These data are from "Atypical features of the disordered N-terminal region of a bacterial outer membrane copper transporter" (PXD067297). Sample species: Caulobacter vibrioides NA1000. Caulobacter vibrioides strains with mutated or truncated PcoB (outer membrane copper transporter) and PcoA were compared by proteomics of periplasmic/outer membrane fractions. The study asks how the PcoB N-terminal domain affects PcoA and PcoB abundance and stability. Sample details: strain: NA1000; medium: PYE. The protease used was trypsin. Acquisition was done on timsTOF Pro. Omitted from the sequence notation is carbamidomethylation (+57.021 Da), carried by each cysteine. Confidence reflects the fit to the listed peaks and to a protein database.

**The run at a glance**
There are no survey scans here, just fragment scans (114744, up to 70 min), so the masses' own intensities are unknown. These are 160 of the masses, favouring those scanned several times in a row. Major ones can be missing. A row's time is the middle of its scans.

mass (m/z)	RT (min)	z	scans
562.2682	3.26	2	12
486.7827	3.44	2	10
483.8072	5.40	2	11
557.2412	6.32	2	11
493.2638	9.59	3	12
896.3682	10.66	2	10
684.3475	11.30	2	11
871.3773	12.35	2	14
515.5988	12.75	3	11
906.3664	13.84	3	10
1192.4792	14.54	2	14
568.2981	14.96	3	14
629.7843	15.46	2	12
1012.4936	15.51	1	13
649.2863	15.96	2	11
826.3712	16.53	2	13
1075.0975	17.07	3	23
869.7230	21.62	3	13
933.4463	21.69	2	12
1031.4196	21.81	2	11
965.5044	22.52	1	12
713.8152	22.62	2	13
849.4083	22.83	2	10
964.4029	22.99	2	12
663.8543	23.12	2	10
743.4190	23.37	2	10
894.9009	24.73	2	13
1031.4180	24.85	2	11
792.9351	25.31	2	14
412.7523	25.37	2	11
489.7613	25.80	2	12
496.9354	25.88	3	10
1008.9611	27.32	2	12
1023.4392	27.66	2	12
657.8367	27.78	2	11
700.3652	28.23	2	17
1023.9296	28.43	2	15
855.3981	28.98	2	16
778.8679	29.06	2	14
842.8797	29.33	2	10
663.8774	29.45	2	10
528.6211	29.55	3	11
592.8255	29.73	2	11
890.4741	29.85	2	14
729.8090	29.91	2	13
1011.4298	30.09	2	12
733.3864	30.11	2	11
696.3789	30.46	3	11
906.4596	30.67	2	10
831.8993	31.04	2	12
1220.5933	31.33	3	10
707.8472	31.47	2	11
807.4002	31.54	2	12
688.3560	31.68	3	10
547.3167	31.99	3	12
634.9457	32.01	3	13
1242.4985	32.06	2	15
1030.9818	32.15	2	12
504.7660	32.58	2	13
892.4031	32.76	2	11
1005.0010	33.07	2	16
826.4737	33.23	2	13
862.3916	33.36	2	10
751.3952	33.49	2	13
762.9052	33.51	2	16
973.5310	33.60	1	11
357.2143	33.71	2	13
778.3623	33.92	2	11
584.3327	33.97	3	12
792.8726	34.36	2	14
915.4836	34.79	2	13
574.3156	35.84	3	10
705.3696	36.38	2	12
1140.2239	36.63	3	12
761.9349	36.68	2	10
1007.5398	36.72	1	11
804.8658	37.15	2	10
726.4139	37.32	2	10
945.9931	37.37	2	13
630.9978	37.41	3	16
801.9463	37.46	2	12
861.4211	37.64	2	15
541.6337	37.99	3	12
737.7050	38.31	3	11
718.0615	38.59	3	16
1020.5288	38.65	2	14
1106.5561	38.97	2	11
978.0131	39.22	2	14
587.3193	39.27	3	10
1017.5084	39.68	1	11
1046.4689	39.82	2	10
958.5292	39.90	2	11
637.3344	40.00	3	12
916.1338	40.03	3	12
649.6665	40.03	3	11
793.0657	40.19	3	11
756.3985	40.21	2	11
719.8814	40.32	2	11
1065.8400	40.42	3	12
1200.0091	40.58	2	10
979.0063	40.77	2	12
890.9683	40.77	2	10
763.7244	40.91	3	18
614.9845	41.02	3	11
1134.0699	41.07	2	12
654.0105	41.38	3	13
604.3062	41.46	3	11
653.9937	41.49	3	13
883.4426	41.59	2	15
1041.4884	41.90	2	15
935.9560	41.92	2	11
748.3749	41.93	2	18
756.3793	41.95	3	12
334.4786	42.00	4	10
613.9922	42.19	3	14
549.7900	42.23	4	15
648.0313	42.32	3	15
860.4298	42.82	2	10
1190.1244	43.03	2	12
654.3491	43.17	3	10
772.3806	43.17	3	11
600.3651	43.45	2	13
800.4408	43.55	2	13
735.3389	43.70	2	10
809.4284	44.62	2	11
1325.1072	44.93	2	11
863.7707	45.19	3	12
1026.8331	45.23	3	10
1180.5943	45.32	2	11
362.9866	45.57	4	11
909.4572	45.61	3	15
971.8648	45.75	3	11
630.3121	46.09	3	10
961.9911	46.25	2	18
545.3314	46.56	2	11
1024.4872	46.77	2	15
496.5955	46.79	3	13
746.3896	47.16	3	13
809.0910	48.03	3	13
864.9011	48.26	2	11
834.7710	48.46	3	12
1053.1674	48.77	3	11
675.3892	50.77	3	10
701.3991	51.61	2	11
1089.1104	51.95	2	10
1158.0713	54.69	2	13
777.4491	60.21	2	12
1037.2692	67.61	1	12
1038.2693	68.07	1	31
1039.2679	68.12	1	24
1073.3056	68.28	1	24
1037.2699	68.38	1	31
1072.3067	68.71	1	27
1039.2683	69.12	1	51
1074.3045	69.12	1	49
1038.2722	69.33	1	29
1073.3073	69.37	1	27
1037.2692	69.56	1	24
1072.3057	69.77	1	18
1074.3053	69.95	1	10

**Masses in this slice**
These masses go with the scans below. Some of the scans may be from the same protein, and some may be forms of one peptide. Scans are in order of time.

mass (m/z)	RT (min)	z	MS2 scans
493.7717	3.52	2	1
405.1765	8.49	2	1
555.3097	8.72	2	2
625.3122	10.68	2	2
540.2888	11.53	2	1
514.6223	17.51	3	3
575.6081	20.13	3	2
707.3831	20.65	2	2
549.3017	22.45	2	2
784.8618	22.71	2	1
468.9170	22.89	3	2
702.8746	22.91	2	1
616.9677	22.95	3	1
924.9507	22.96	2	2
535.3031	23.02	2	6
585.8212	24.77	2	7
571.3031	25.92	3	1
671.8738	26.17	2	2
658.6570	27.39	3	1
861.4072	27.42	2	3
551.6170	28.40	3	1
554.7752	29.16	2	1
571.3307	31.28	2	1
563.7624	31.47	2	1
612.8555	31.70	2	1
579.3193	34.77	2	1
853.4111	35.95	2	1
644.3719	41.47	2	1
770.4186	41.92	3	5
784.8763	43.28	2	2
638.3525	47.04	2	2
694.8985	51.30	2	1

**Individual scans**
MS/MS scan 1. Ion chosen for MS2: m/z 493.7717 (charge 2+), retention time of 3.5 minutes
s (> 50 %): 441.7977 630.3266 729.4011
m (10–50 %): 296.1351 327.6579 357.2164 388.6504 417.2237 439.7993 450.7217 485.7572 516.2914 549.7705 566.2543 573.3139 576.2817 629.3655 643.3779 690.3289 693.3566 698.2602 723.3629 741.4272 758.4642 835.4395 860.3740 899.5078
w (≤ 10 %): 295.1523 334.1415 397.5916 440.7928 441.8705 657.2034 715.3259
Marked peaks:
516.29: y5
573.31: y6
630.33: y7
729.40: y8
357.22: b3
Potential peptides:
#1 EKVGGAAQAR (high, 90%)

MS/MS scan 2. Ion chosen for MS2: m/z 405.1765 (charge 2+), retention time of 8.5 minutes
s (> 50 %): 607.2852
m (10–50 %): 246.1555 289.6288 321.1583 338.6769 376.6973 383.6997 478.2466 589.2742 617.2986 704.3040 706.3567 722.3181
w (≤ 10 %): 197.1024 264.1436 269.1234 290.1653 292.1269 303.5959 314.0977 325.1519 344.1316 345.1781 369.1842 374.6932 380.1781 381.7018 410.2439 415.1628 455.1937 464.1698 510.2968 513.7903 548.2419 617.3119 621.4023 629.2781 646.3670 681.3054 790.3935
Marked peaks:
246.16: y2
478.25: y4
607.29: y5
722.32: y6
589.27: y5-H2O
704.30: y6-H2O
314.10: b3-H2O
Potential peptides:
#1 SDEMTAR (very high, 99%)

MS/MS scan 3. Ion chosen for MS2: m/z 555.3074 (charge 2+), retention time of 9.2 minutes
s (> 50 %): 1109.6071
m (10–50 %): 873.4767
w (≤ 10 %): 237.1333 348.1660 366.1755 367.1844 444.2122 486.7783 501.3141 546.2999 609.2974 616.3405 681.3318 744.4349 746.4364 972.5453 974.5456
Marked peaks:
501.31: y5
616.34: y6
744.43: y7
873.48: y8
972.55: y9
486.78: y9²⁺
237.13: b2
366.18: b3
609.30: b5
348.17: b3-H2O
367.18: b7-H2O²⁺
546.30: prec-H2O²⁺
1109.61: prec
Potential peptides:
#1 HVEKDAALAR (very high, 99%)

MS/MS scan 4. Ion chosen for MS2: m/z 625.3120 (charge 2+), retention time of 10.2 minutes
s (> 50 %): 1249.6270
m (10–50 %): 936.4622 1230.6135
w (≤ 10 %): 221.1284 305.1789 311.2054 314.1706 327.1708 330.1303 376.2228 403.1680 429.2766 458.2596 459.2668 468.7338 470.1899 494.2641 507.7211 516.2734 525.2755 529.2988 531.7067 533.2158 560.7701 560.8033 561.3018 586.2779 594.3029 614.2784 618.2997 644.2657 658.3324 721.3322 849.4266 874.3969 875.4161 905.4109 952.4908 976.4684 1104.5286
Marked peaks:
305.18: y3
376.22: y4
721.33: y7
849.43: y8
936.46: y9
468.73: y9²⁺
525.28: y10²⁺
560.80: y11²⁺
314.17: b3
529.30: b5
658.33: b6
516.27: y10-H2O²⁺
1249.63: prec
458.26: int(LSKE)
Potential peptides:
#1 EALSKETDAASK (high, 90%)

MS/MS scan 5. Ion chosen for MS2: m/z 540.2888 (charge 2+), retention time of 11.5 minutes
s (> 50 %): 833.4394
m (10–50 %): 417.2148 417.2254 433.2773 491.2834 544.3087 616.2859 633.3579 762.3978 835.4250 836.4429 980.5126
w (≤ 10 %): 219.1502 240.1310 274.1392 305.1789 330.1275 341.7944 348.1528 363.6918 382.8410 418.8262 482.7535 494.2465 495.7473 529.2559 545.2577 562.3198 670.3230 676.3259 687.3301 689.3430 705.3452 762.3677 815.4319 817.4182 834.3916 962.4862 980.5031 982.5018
Marked peaks:
305.18: y3
433.28: y4
562.32: y5
633.36: y6
762.40: y7
833.44: y8
417.23: y8²⁺
980.50: y9
544.31: y5-H2O
815.43: y8-H2O
962.49: y9-H2O
219.15: a2
330.13: int(EAE)
348.15: int(FAE)
Potential peptides:
#1 VFAEAEKSAK (very high, 99%)

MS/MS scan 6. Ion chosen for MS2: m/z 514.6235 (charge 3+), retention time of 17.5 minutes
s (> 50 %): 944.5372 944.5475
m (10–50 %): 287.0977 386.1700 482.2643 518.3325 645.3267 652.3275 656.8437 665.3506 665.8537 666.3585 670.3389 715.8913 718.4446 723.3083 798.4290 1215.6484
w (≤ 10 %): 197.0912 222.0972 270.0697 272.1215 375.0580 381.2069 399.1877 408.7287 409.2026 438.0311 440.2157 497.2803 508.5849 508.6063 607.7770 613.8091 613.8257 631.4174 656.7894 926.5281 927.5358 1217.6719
Marked peaks:
518.33: y4
631.42: y5
718.44: y6
944.54: y8
1215.65: y11
665.35: y12²⁺
926.53: y8-H2O
656.84: y12-NH3²⁺
272.12: int(GDV)
287.10: int(NGD)
670.34: int(PESLKD)
665.85: y12²⁺ iso1
666.36: y12²⁺ iso2
927.54: y8-H2O iso1
Potential peptides:
#1 IVNGDVPESLKDKK (high, 90%)

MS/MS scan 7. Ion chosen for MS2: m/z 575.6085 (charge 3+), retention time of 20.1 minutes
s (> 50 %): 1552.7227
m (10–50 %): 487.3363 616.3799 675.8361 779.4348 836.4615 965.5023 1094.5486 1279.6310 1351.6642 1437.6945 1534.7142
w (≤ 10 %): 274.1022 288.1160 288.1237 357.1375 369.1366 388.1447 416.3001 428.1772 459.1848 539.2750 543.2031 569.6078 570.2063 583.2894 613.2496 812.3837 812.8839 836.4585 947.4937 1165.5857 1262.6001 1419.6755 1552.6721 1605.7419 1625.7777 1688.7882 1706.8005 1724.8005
Marked peaks:
416.30: y3
487.34: y4
616.38: y5
779.43: y6
836.46: y7
965.50: y8
1094.55: y9
1165.59: y10
583.29: y10²⁺
1279.63: y11
675.84: y12²⁺
1437.69: y13
1552.72: y14
812.38: y15²⁺
288.12: b3
947.49: y8-H2O
1262.60: y11-NH3
1419.68: y13-H2O
1534.71: y14-H2O
1605.74: y15-H2O
357.14: b4-H2O
428.18: b5-H2O
543.20: b6-NH3
613.25: b7-H2O
569.61: prec-H2O³⁺
1724.80: prec
274.10: int(ADS)
388.14: int(DSAN)
812.88: y15²⁺ iso1
Potential peptides:
#1 TADSANAEEGYEALKR (very high, 99%)

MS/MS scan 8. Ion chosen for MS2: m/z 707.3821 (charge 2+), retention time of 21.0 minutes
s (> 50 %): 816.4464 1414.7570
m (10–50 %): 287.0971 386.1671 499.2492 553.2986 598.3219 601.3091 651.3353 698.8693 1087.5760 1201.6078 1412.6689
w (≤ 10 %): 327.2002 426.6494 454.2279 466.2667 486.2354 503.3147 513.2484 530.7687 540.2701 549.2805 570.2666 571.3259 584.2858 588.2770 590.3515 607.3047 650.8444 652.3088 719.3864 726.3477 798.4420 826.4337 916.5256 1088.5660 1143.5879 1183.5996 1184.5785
Compared with scan 6, this peptide measures about 128.10 Da lighter. Shifted by that mass, divided by the ion's charge: scan 6's y5 to 503.31 (y4 here), y6 to 590.35 (y5 here), y8 to 816.45 (y7 here), y12²⁺ to 601.31 (y11²⁺ here).
Marked peaks:
503.31: y4
590.35: y5
719.39: y6
816.45: y7
1087.58: y10
1201.61: y11
601.31: y11²⁺
650.84: y12²⁺
327.20: b3
499.25: b5
598.32: b6
798.44: y7-H2O
1183.60: y11-H2O
1184.58: y11-NH3
698.87: prec-NH3²⁺
287.10: int(NGD)
386.17: int(VNGD)
Potential peptides:
#1 IVNGDVPESLKDK (very high, 99%)

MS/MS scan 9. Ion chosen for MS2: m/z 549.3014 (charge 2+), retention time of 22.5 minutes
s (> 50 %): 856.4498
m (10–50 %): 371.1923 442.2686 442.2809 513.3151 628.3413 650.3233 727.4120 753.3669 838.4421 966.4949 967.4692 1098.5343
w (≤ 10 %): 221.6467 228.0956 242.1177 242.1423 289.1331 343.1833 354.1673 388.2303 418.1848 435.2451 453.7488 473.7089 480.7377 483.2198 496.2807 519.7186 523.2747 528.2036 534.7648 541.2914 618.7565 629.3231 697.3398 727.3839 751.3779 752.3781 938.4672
Marked peaks:
442.28: y4
513.32: y5
628.34: y6
727.41: y7
856.45: y8
371.19: b3
753.37: b7
496.28: y5-NH3
838.44: y8-H2O
966.49: y9-H2O
967.47: y9-NH3
354.17: b3-NH3
Potential peptides:
#1 LQEVDAPAVR (very high, 99%)

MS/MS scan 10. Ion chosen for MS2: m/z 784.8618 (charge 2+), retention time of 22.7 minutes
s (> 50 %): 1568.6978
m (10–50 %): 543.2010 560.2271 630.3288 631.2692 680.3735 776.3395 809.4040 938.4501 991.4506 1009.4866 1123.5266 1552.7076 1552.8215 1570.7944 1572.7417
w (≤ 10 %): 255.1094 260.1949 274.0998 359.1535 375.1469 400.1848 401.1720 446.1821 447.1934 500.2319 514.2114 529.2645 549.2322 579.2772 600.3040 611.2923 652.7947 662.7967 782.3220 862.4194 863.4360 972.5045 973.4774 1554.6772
Compared with scan 7, this peptide measures about 156.09 Da lighter. Moved by the same mass: that scan's y7 to 680.37 (y6 here), y8 to 809.40 (y7 here), y9 to 938.45 (y8 here), y10 to 1009.49 (y9 here), y11 to 1123.53 (y10 here).
Marked peaks:
260.19: y2
680.37: y6
809.40: y7
938.45: y8
1009.49: y9
1123.53: y10
375.15: b4
446.18: b5
560.23: b6
631.27: b7
543.20: b6-NH3
776.34: prec-NH3²⁺
1568.70: prec
Potential peptides:
#1 TADSANAEEGYEALK (very high, 99%)

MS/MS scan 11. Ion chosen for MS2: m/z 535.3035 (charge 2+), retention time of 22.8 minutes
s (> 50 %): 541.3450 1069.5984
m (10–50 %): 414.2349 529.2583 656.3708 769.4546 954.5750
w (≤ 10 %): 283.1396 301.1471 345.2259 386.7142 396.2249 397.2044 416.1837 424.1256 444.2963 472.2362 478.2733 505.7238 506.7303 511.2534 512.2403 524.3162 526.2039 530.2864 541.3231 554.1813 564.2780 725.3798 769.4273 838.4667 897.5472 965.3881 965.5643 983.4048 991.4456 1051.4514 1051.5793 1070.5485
Marked peaks:
345.23: y3
444.30: y4
541.35: y5
656.37: y6
769.45: y7
897.55: y8
954.58: y9
301.15: b3
414.23: b4
529.26: b5
725.38: b7
838.47: b8
524.32: y5-NH3
283.14: b3-H2O
396.22: b4-H2O
397.20: b4-NH3
511.25: b5-H2O
512.24: b5-NH3
1069.60: prec
Potential peptides:
#1 DGKLDPVIGR (very high, 99%)

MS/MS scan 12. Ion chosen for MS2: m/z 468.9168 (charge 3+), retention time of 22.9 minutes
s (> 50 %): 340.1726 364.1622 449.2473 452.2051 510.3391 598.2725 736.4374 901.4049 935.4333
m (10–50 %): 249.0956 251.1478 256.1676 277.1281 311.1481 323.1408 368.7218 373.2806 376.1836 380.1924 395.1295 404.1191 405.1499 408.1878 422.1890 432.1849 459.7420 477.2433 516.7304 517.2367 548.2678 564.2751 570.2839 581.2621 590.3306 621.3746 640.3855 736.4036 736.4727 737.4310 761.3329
Marked peaks:
373.28: y3
510.34: y4
736.44: y6
368.72: y6²⁺
323.14: b3
598.27: b5
516.73: b9²⁺
621.37: y5-H2O
564.28: b10-H2O²⁺
364.16: int(PEH)
380.19: int(EHI)
477.24: int(PEHI)
590.33: int(PEHIL)
517.24: b9²⁺ iso1
Potential peptides:
#1 GHQQFAPEHILK (high, 90%)

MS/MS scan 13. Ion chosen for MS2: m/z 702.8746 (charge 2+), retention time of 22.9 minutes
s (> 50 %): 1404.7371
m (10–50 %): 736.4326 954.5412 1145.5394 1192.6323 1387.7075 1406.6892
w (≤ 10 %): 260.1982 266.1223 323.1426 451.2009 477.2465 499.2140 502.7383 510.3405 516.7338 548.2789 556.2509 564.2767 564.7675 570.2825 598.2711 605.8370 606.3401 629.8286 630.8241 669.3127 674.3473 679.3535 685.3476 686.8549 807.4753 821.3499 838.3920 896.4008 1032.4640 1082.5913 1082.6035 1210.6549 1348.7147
The same neutral mass as scan 12, in a different charge state and at about the same time. The peaks in common include scan 12's b3, b5, b9²⁺, y4 and y6.
Marked peaks:
260.20: y2
510.34: y4
736.43: y6
807.48: y7
954.54: y8
1082.60: y9
1210.65: y10
605.84: y10²⁺
323.14: b3
451.20: b4
598.27: b5
669.31: b6
1032.46: b9
516.73: b9²⁺
1145.54: b10
629.83: b11²⁺
1192.63: y10-H2O
564.28: b10-H2O²⁺
564.77: b10-NH3²⁺
570.28: a5
1404.74: prec
266.12: int(HQ)
477.25: int(PEHI)
606.34: y10²⁺ iso1
Potential peptides:
#1 GHQQFAPEHILK (very high, 99%)

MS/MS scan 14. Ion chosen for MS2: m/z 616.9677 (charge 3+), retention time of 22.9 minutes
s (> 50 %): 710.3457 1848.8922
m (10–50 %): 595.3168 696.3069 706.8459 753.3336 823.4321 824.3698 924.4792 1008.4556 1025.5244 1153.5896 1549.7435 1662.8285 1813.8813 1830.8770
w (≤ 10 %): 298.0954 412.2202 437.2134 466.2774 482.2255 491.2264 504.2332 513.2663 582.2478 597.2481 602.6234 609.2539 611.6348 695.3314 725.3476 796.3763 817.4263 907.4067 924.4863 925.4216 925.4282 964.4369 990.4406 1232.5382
Marked peaks:
466.28: y3
595.32: y4
710.35: y5
823.43: y6
412.22: y6²⁺
924.48: y7
1025.52: y8
513.27: y8²⁺
1153.59: y10
706.85: y12²⁺
1549.74: y13
1662.83: y14
437.21: b4
597.25: b5
696.31: b6
753.33: b7
824.37: b8
925.42: b9
907.41: b9-H2O
1008.46: b10-H2O
796.38: a8
1848.89: prec
298.10: int(HC)
Potential peptides:
#1 GELHCVGATTLDEYRK (very high, 99%)

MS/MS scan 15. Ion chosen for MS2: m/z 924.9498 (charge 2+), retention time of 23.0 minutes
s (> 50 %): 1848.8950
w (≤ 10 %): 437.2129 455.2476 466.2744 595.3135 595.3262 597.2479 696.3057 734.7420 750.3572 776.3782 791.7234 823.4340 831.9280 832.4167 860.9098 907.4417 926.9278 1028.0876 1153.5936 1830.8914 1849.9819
The same neutral mass as scan 14, in a different charge state and at about the same time. Recurring here: that scan's b4, b5, b6, y3, y4, y6 and y10.
Marked peaks:
466.27: y3
595.31: y4
823.43: y6
1153.59: y10
831.93: y14²⁺
437.21: b4
597.25: b5
696.31: b6
907.44: y7-NH3
1848.90: prec
Potential peptides:
#1 GELHCVGATTLDEYRK (high, 90%)

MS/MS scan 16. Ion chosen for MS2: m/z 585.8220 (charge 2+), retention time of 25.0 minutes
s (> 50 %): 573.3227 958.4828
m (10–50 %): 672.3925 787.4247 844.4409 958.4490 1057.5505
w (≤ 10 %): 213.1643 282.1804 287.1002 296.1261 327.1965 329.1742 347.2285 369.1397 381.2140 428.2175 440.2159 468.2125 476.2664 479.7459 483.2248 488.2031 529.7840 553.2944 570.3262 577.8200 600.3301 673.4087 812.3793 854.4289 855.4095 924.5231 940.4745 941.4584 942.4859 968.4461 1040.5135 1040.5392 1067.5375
Compared with scan 8, the neutral mass is about 243.12 Da lighter. Moved by the same mass: scan 8's y5 to 347.23 (y3 here), y6 to 476.27 (y4 here), y7 to 573.32 (y5 here), y10 to 844.44 (y8 here), y11 to 958.48 (y9 here).
Marked peaks:
347.23: y3
476.27: y4
573.32: y5
672.39: y6
787.42: y7
844.44: y8
958.48: y9
479.75: y9²⁺
1057.55: y10
940.47: y9-H2O
941.46: y9-NH3
287.10: int(NGD)
Potential peptides:
#1 IVNGDVPESLK (very high, 99%)

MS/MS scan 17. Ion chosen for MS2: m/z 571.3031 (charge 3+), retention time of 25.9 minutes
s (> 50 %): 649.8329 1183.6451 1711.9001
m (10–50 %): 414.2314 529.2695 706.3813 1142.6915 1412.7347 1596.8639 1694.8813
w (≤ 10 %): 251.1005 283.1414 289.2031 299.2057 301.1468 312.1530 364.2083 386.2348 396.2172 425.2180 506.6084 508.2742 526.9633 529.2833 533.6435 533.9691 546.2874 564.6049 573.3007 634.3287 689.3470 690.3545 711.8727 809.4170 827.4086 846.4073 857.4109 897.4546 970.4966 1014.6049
Against scan 11, this peptide measures about 642.30 Da heavier. The peaks in common include scan 11's b3, b4 and b5. Moved by the same mass: scan 11's y5 to 1183.65 (y10 here), y9 to 1596.86 (y14 here).
Marked peaks:
546.29: y4
1183.65: y10
649.83: y11²⁺
706.38: y12²⁺
1596.86: y14
301.15: b3
414.23: b4
529.27: b5
857.41: y7-NH3
970.50: y8-NH3
283.14: b3-H2O
396.22: b4-H2O
1711.90: prec
299.21: int(GKL)
312.15: int(DPV)
Potential peptides:
#1 DGKLDPVIGRDEEIR (high, 90%)

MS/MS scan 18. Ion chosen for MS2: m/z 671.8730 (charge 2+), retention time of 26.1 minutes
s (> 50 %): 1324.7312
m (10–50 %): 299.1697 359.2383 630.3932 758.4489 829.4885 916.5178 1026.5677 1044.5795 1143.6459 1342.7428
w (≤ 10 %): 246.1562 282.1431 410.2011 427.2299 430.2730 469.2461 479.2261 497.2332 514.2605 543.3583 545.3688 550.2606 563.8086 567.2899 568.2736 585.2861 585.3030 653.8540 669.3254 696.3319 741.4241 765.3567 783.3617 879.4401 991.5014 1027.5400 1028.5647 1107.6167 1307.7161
Marked peaks:
246.16: y2
359.24: y3
430.27: y4
543.36: y5
630.39: y6
758.45: y7
829.49: y8
916.52: y9
1044.58: y10
1143.65: y11
299.17: b3
427.23: b4
514.26: b5
585.30: b6
741.42: y7-NH3
1026.57: y10-H2O
1027.54: y10-NH3
563.81: y11-NH3²⁺
282.14: b3-NH3
410.20: b4-NH3
497.23: b5-NH3
567.29: b6-H2O
568.27: b6-NH3
696.33: b7-NH3
783.36: b8-NH3
1342.74: prec
Potential peptides:
#1 QAVQSAQSLALAR (very high, 99%)

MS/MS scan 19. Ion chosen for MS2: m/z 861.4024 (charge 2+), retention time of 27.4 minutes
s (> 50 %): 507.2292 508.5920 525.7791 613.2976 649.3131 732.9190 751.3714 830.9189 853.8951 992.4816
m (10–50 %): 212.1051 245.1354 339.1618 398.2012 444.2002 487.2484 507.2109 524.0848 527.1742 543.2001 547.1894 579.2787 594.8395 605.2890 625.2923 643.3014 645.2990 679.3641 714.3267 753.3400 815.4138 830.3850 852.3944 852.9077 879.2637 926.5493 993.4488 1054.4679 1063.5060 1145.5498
Marked peaks:
507.23: y4
649.31: y6
992.48: y9
444.20: b5
643.30: b7
339.16: b4-H2O
625.29: b7-H2O
852.39: prec-H2O²⁺
852.91: prec-NH3²⁺
Potential peptides:
#1 EAGVSAQSLETAANAM(ox)R (high, 90%)

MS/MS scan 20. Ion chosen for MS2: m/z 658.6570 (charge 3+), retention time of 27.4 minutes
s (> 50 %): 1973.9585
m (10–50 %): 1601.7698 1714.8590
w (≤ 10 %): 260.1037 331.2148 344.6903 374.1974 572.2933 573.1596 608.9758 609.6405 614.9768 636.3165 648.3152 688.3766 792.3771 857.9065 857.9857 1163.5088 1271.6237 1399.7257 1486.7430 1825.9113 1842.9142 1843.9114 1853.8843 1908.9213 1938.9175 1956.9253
Marked peaks:
331.21: y2
688.38: y5
344.69: y5²⁺
1271.62: y10
636.32: y10²⁺
1399.73: y11
1486.74: y12
1601.77: y13
1714.86: y14
572.29: y14³⁺
1842.91: y15
614.98: y15³⁺
260.10: b2
792.38: y13-H2O²⁺
1825.91: y15-NH3
1973.96: prec
Potential peptides:
#1 MQIDSKPEELDEIDRR (very high, 99%)

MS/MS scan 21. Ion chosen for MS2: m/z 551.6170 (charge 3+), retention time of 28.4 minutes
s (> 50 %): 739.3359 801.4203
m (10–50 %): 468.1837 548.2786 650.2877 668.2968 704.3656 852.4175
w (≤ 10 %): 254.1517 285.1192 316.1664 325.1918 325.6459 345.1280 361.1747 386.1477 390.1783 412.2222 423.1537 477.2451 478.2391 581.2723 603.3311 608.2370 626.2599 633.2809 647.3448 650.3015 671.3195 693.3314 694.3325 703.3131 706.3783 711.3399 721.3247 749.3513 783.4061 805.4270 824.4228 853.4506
Marked peaks:
477.25: y5
548.28: y6
647.34: y7
704.37: y8
801.42: y9
468.18: b5
581.27: b6
668.30: b7
739.34: b8
852.42: b9
316.17: y3-NH3
783.41: y9-H2O
650.29: b7-H2O
325.65: b7-H2O²⁺
721.32: b8-H2O
711.34: a8
824.42: a9
254.15: int(PGV)
Potential peptides:
#1 HGSADLSAIPGVASGGTR (very high, 99%)

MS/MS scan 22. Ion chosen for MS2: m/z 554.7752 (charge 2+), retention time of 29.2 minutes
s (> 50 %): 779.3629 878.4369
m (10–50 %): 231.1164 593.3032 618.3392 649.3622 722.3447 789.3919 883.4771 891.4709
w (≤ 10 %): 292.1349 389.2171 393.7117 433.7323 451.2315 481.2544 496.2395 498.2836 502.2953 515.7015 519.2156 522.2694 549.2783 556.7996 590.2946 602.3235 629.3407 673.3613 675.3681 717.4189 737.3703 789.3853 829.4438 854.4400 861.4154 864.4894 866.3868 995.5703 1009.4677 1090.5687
Marked peaks:
451.23: y3
522.27: y4
593.30: y5
722.34: y6
779.36: y7
878.44: y8
1009.47: y9
231.12: b2
861.42: y8-NH3
496.24: y9-H2O²⁺
Potential peptides:
#1 VMVGEAAFER (very high, 99%)

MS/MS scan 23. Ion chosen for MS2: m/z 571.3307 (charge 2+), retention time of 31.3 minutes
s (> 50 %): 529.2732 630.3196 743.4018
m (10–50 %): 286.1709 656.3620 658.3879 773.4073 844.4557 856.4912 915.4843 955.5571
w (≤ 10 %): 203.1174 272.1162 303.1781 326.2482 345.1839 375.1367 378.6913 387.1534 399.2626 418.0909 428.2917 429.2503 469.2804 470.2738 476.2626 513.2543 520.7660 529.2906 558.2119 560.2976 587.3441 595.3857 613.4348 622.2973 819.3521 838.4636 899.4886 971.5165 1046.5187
Marked peaks:
303.18: y2
529.27: y4
630.32: y5
743.40: y6
856.49: y7
955.56: y8
399.26: b4
469.28: y8-H2O²⁺
595.39: b6-H2O
Potential peptides:
#1 SVVLLTPEQR (very high, 99%)

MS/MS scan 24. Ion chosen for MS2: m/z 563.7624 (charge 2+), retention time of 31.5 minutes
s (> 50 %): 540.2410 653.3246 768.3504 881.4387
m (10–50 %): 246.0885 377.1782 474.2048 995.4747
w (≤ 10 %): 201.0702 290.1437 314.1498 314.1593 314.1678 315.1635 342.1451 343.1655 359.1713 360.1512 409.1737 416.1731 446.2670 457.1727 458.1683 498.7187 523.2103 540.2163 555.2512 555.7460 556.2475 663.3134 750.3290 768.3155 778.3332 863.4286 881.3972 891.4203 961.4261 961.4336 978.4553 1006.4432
Marked peaks:
290.14: y2
377.18: y3
540.24: y4
653.32: y5
768.35: y6
881.44: y7
995.47: y8
246.09: b2
359.17: b3
474.20: b4
360.15: y3-NH3
523.21: y4-NH3
750.33: y6-H2O
863.43: y7-H2O
978.46: y8-NH3
342.15: b3-NH3
457.17: b4-NH3
555.25: prec-NH3²⁺
Potential peptides:
#1 MNIDLYSDR (very high, 99%)

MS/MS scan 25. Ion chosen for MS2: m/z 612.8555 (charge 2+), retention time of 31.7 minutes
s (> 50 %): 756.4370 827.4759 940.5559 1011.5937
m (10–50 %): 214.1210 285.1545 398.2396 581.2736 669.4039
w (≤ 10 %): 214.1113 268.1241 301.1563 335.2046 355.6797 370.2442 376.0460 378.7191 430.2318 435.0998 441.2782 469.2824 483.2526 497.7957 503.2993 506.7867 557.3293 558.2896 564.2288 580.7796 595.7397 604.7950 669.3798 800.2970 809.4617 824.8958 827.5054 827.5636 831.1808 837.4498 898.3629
Marked peaks:
669.40: y6
335.20: y6²⁺
756.44: y7
378.72: y7²⁺
827.48: y8
940.56: y9
1011.59: y10
214.12: b2
285.15: b3
398.24: b4
469.28: b5
370.24: y3-NH3
441.28: y4-NH3
809.46: y8-H2O
497.80: y10-NH3²⁺
268.12: b3-NH3
Potential peptides:
#1 NVAIASPNAIVR (high, 90%)

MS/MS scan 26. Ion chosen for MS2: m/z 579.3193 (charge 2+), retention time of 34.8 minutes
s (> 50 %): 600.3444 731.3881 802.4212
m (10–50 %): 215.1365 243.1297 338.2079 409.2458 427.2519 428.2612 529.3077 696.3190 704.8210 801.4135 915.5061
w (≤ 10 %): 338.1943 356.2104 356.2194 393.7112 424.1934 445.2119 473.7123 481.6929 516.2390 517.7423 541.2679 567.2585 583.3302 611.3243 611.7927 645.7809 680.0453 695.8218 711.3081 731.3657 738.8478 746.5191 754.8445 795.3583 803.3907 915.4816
Marked peaks:
428.26: y4
529.31: y5
600.34: y6
731.39: y7
802.42: y8
915.51: y9
243.13: b2
356.22: b3
427.25: b4
338.21: b3-H2O
409.25: b4-H2O
611.32: b6-H2O
215.14: a2
Potential peptides:
#1 ELIAMATPGVR (very high, 99%)

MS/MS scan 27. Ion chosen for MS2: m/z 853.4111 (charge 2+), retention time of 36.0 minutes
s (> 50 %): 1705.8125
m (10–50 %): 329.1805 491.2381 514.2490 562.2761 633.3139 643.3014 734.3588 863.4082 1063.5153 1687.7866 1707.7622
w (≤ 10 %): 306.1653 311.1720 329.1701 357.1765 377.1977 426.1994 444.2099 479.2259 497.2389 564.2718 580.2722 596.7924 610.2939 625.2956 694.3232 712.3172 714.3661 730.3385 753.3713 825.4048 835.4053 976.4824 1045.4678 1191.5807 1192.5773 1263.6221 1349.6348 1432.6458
Against scan 19, this peptide measures about 15.98 Da lighter. The peaks in common include that scan's b5 and b7. Shifted by that mass: that scan's y4 to 491.24, y9 to 976.48.
Marked peaks:
306.17: y2
377.20: y3
491.24: y4
562.28: y5
633.31: y6
734.36: y7
863.41: y8
976.48: y9
1063.52: y10
1191.58: y11
1349.63: y13
753.37: y15²⁺
357.18: b4
444.21: b5
643.30: b7
730.34: b8
426.20: b5-H2O
497.24: b6-H2O
625.30: b7-H2O
712.32: b8-H2O
825.40: b9-H2O
329.18: a4
1705.81: prec
1192.58: y11 iso1
Potential peptides:
#1 EAGVSAQSLETAANAMR (very high, 99%)

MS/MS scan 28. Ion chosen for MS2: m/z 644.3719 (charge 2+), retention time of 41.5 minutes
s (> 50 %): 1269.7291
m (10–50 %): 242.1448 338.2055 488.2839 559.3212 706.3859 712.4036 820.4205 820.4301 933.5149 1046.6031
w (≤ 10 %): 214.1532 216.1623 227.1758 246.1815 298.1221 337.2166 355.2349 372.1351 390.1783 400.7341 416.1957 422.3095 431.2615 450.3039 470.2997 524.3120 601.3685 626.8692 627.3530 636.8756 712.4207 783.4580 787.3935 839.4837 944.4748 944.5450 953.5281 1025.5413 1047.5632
Marked peaks:
246.18: y2
431.26: y4
488.28: y5
559.32: y6
706.39: y7
820.43: y8
933.51: y9
1046.60: y10
355.23: b3
338.21: b3-NH3
450.30: b4-H2O
712.40: b6-NH3
839.48: b8-H2O
953.53: b9-H2O
1025.54: b10-NH3
214.15: a2
227.18: int(IL)
390.18: int(NFAG)
Potential peptides:
#1 QILLNFAGNAVK (very high, 99%)

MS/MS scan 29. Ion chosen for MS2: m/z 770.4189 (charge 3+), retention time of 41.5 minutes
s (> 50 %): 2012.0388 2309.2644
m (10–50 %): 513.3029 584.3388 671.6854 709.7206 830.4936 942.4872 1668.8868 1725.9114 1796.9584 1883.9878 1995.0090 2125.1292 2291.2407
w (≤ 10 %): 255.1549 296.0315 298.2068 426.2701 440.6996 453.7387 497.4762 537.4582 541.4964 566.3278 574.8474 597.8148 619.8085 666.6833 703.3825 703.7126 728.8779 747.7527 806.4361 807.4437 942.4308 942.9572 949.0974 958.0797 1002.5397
Marked peaks:
830.49: y8
1002.54: y10
806.44: y15²⁺
1668.89: y16
1725.91: y17
1796.96: y18
1883.99: y19
942.49: y19²⁺
2012.04: y20
2125.13: y21
298.21: b3
426.27: b4
513.30: b5
584.34: b6
597.81: b12²⁺
1995.01: y20-NH3
566.33: b6-H2O
Potential peptides:
#1 ALIQSAGGRPDQLDGGVETLLAK (high, 90%)

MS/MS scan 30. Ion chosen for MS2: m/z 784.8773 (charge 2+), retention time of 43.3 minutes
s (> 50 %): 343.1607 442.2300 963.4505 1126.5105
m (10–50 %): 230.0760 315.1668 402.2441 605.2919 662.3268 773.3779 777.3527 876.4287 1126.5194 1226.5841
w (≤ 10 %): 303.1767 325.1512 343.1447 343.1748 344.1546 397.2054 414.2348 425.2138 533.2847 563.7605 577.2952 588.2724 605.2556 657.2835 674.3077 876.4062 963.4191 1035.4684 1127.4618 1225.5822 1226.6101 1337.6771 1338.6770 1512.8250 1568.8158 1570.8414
Marked peaks: -
Potential peptides: no reliable match
Seems to contain ions of: DNLVYSVDEMVQR/2 at m/z 784.37, with b2 230.08, y2 303.18, b3 343.16, y3 402.24, b4 442.23, y4 533.28, b5 605.29, y5 662.33, y6 777.35, y7 876.43, y8 963.45, b9 1035.47, y9 1126.52, y10 1225.58, y11 1338.68

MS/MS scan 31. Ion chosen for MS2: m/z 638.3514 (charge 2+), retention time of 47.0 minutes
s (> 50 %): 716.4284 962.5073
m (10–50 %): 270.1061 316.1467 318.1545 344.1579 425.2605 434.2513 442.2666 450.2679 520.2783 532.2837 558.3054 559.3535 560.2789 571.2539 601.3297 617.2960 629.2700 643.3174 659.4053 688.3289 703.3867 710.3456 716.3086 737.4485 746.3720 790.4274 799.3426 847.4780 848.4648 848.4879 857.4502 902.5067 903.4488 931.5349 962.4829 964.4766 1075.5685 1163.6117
Marked peaks:
659.41: y7
716.43: y8
847.48: y9
962.51: y10
1075.57: y11
560.28: b5
617.30: b6
442.27: y5-NH3
532.28: a5
848.49: y9 iso1
Potential peptides:
#1 LSLDMGSLIAGAK (moderate, 80%)

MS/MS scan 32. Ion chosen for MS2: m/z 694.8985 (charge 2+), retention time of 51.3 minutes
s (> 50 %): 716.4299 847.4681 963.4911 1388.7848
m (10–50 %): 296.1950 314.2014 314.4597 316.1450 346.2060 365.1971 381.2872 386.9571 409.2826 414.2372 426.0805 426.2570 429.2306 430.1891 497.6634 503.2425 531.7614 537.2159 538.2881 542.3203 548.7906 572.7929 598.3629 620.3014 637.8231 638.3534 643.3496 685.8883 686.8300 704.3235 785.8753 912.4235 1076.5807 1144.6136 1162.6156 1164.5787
Marked peaks:
346.21: y4
716.43: y8
847.47: y9
538.29: y11²⁺
1162.62: y12
638.35: y13²⁺
314.20: b3
542.32: b5
1144.61: y12-H2O
296.20: b3-H2O
409.28: b4-H2O
685.89: prec-H2O²⁺
1388.78: prec
429.23: int(LSLD)
Potential peptides:
#1 LLSLDMGSLIAGAK (high, 90%)

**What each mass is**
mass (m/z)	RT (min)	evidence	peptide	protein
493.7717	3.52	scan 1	EKVGGAAQAR	clpB
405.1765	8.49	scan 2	SDEMTAR	clpB
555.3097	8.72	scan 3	HVEKDAALAR	clpB
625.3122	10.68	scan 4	EALSKETDAASK	clpB
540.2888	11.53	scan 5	VFAEAEKSAK	clpB
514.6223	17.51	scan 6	IVNGDVPESLKDKK	clpB
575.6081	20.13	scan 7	TADSANAEEGYEALKR	clpB
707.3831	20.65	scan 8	IVNGDVPESLKDK	clpB
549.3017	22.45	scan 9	LQEVDAPAVR	Capsular polysaccharide biosynthesis protein (A0A0H3C935)
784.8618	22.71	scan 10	TADSANAEEGYEALK	clpB
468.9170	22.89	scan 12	GHQQFAPEHILK	clpB
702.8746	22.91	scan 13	GHQQFAPEHILK	clpB
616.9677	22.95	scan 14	GELHCVGATTLDEYRK	clpB
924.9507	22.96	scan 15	GELHCVGATTLDEYRK	clpB
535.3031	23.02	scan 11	DGKLDPVIGR	clpB
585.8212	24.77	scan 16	IVNGDVPESLK	clpB
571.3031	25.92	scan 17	DGKLDPVIGRDEEIR	clpB
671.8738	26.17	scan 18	QAVQSAQSLALAR	clpB
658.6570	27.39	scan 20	MQIDSKPEELDEIDRR	clpB
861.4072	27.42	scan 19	EAGVSAQSLETAANAM(ox)R	clpB
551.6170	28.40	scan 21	HGSADLSAIPGVASGGTR	Capsular polysaccharide biosynthesis protein (A0A0H3C935)
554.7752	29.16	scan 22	VMVGEAAFER	Capsular polysaccharide biosynthesis protein (A0A0H3C935)
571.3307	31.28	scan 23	SVVLLTPEQR	shkA
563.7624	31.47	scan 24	MNIDLYSDR	clpB
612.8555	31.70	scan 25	NVAIASPNAIVR	shkA
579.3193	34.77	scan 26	ELIAMATPGVR	Capsular polysaccharide biosynthesis protein (A0A0H3C935)
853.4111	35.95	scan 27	EAGVSAQSLETAANAMR	clpB
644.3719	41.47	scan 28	QILLNFAGNAVK	shkA
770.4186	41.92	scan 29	ALIQSAGGRPDQLDGGVETLLAK	clpB
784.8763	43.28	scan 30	unknown	-
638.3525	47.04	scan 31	LSLDMGSLIAGAK (uncertain)	clpB, if the peptide is right
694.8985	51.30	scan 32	LLSLDMGSLIAGAK	clpB

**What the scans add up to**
- Scans 1, 2, 3, 4, 5, 6, 7, 8, 10, 11, 12, 13, 14, 15, 16, 17, 18, 19, 20, 24, 27, 29 and 32: 20 peptides of Chaperone protein ClpB (clpB, Q9A9T4). These scans cover residues 1-9, 12-36, 48-70, 90-99, 128-144, 148-163, 174-188, 223-250, 306-331, 403-418, 427-438, 455-461 and 467-476 of its 859 residues. Scan 31 may belong here too.
- Scans 9, 21, 22 and 26: 4 peptides of Capsular polysaccharide biosynthesis protein (CCNA_01924, A0A0H3C935). These scans cover residues 107-124, 185-205 and 257-266 of its 383 residues.
- Scans 23, 25 and 28: 3 peptides of histidine kinase (shkA, A0A0H3C5A3). These scans cover residues 131-142, 250-261 and 315-324 of its 514 residues.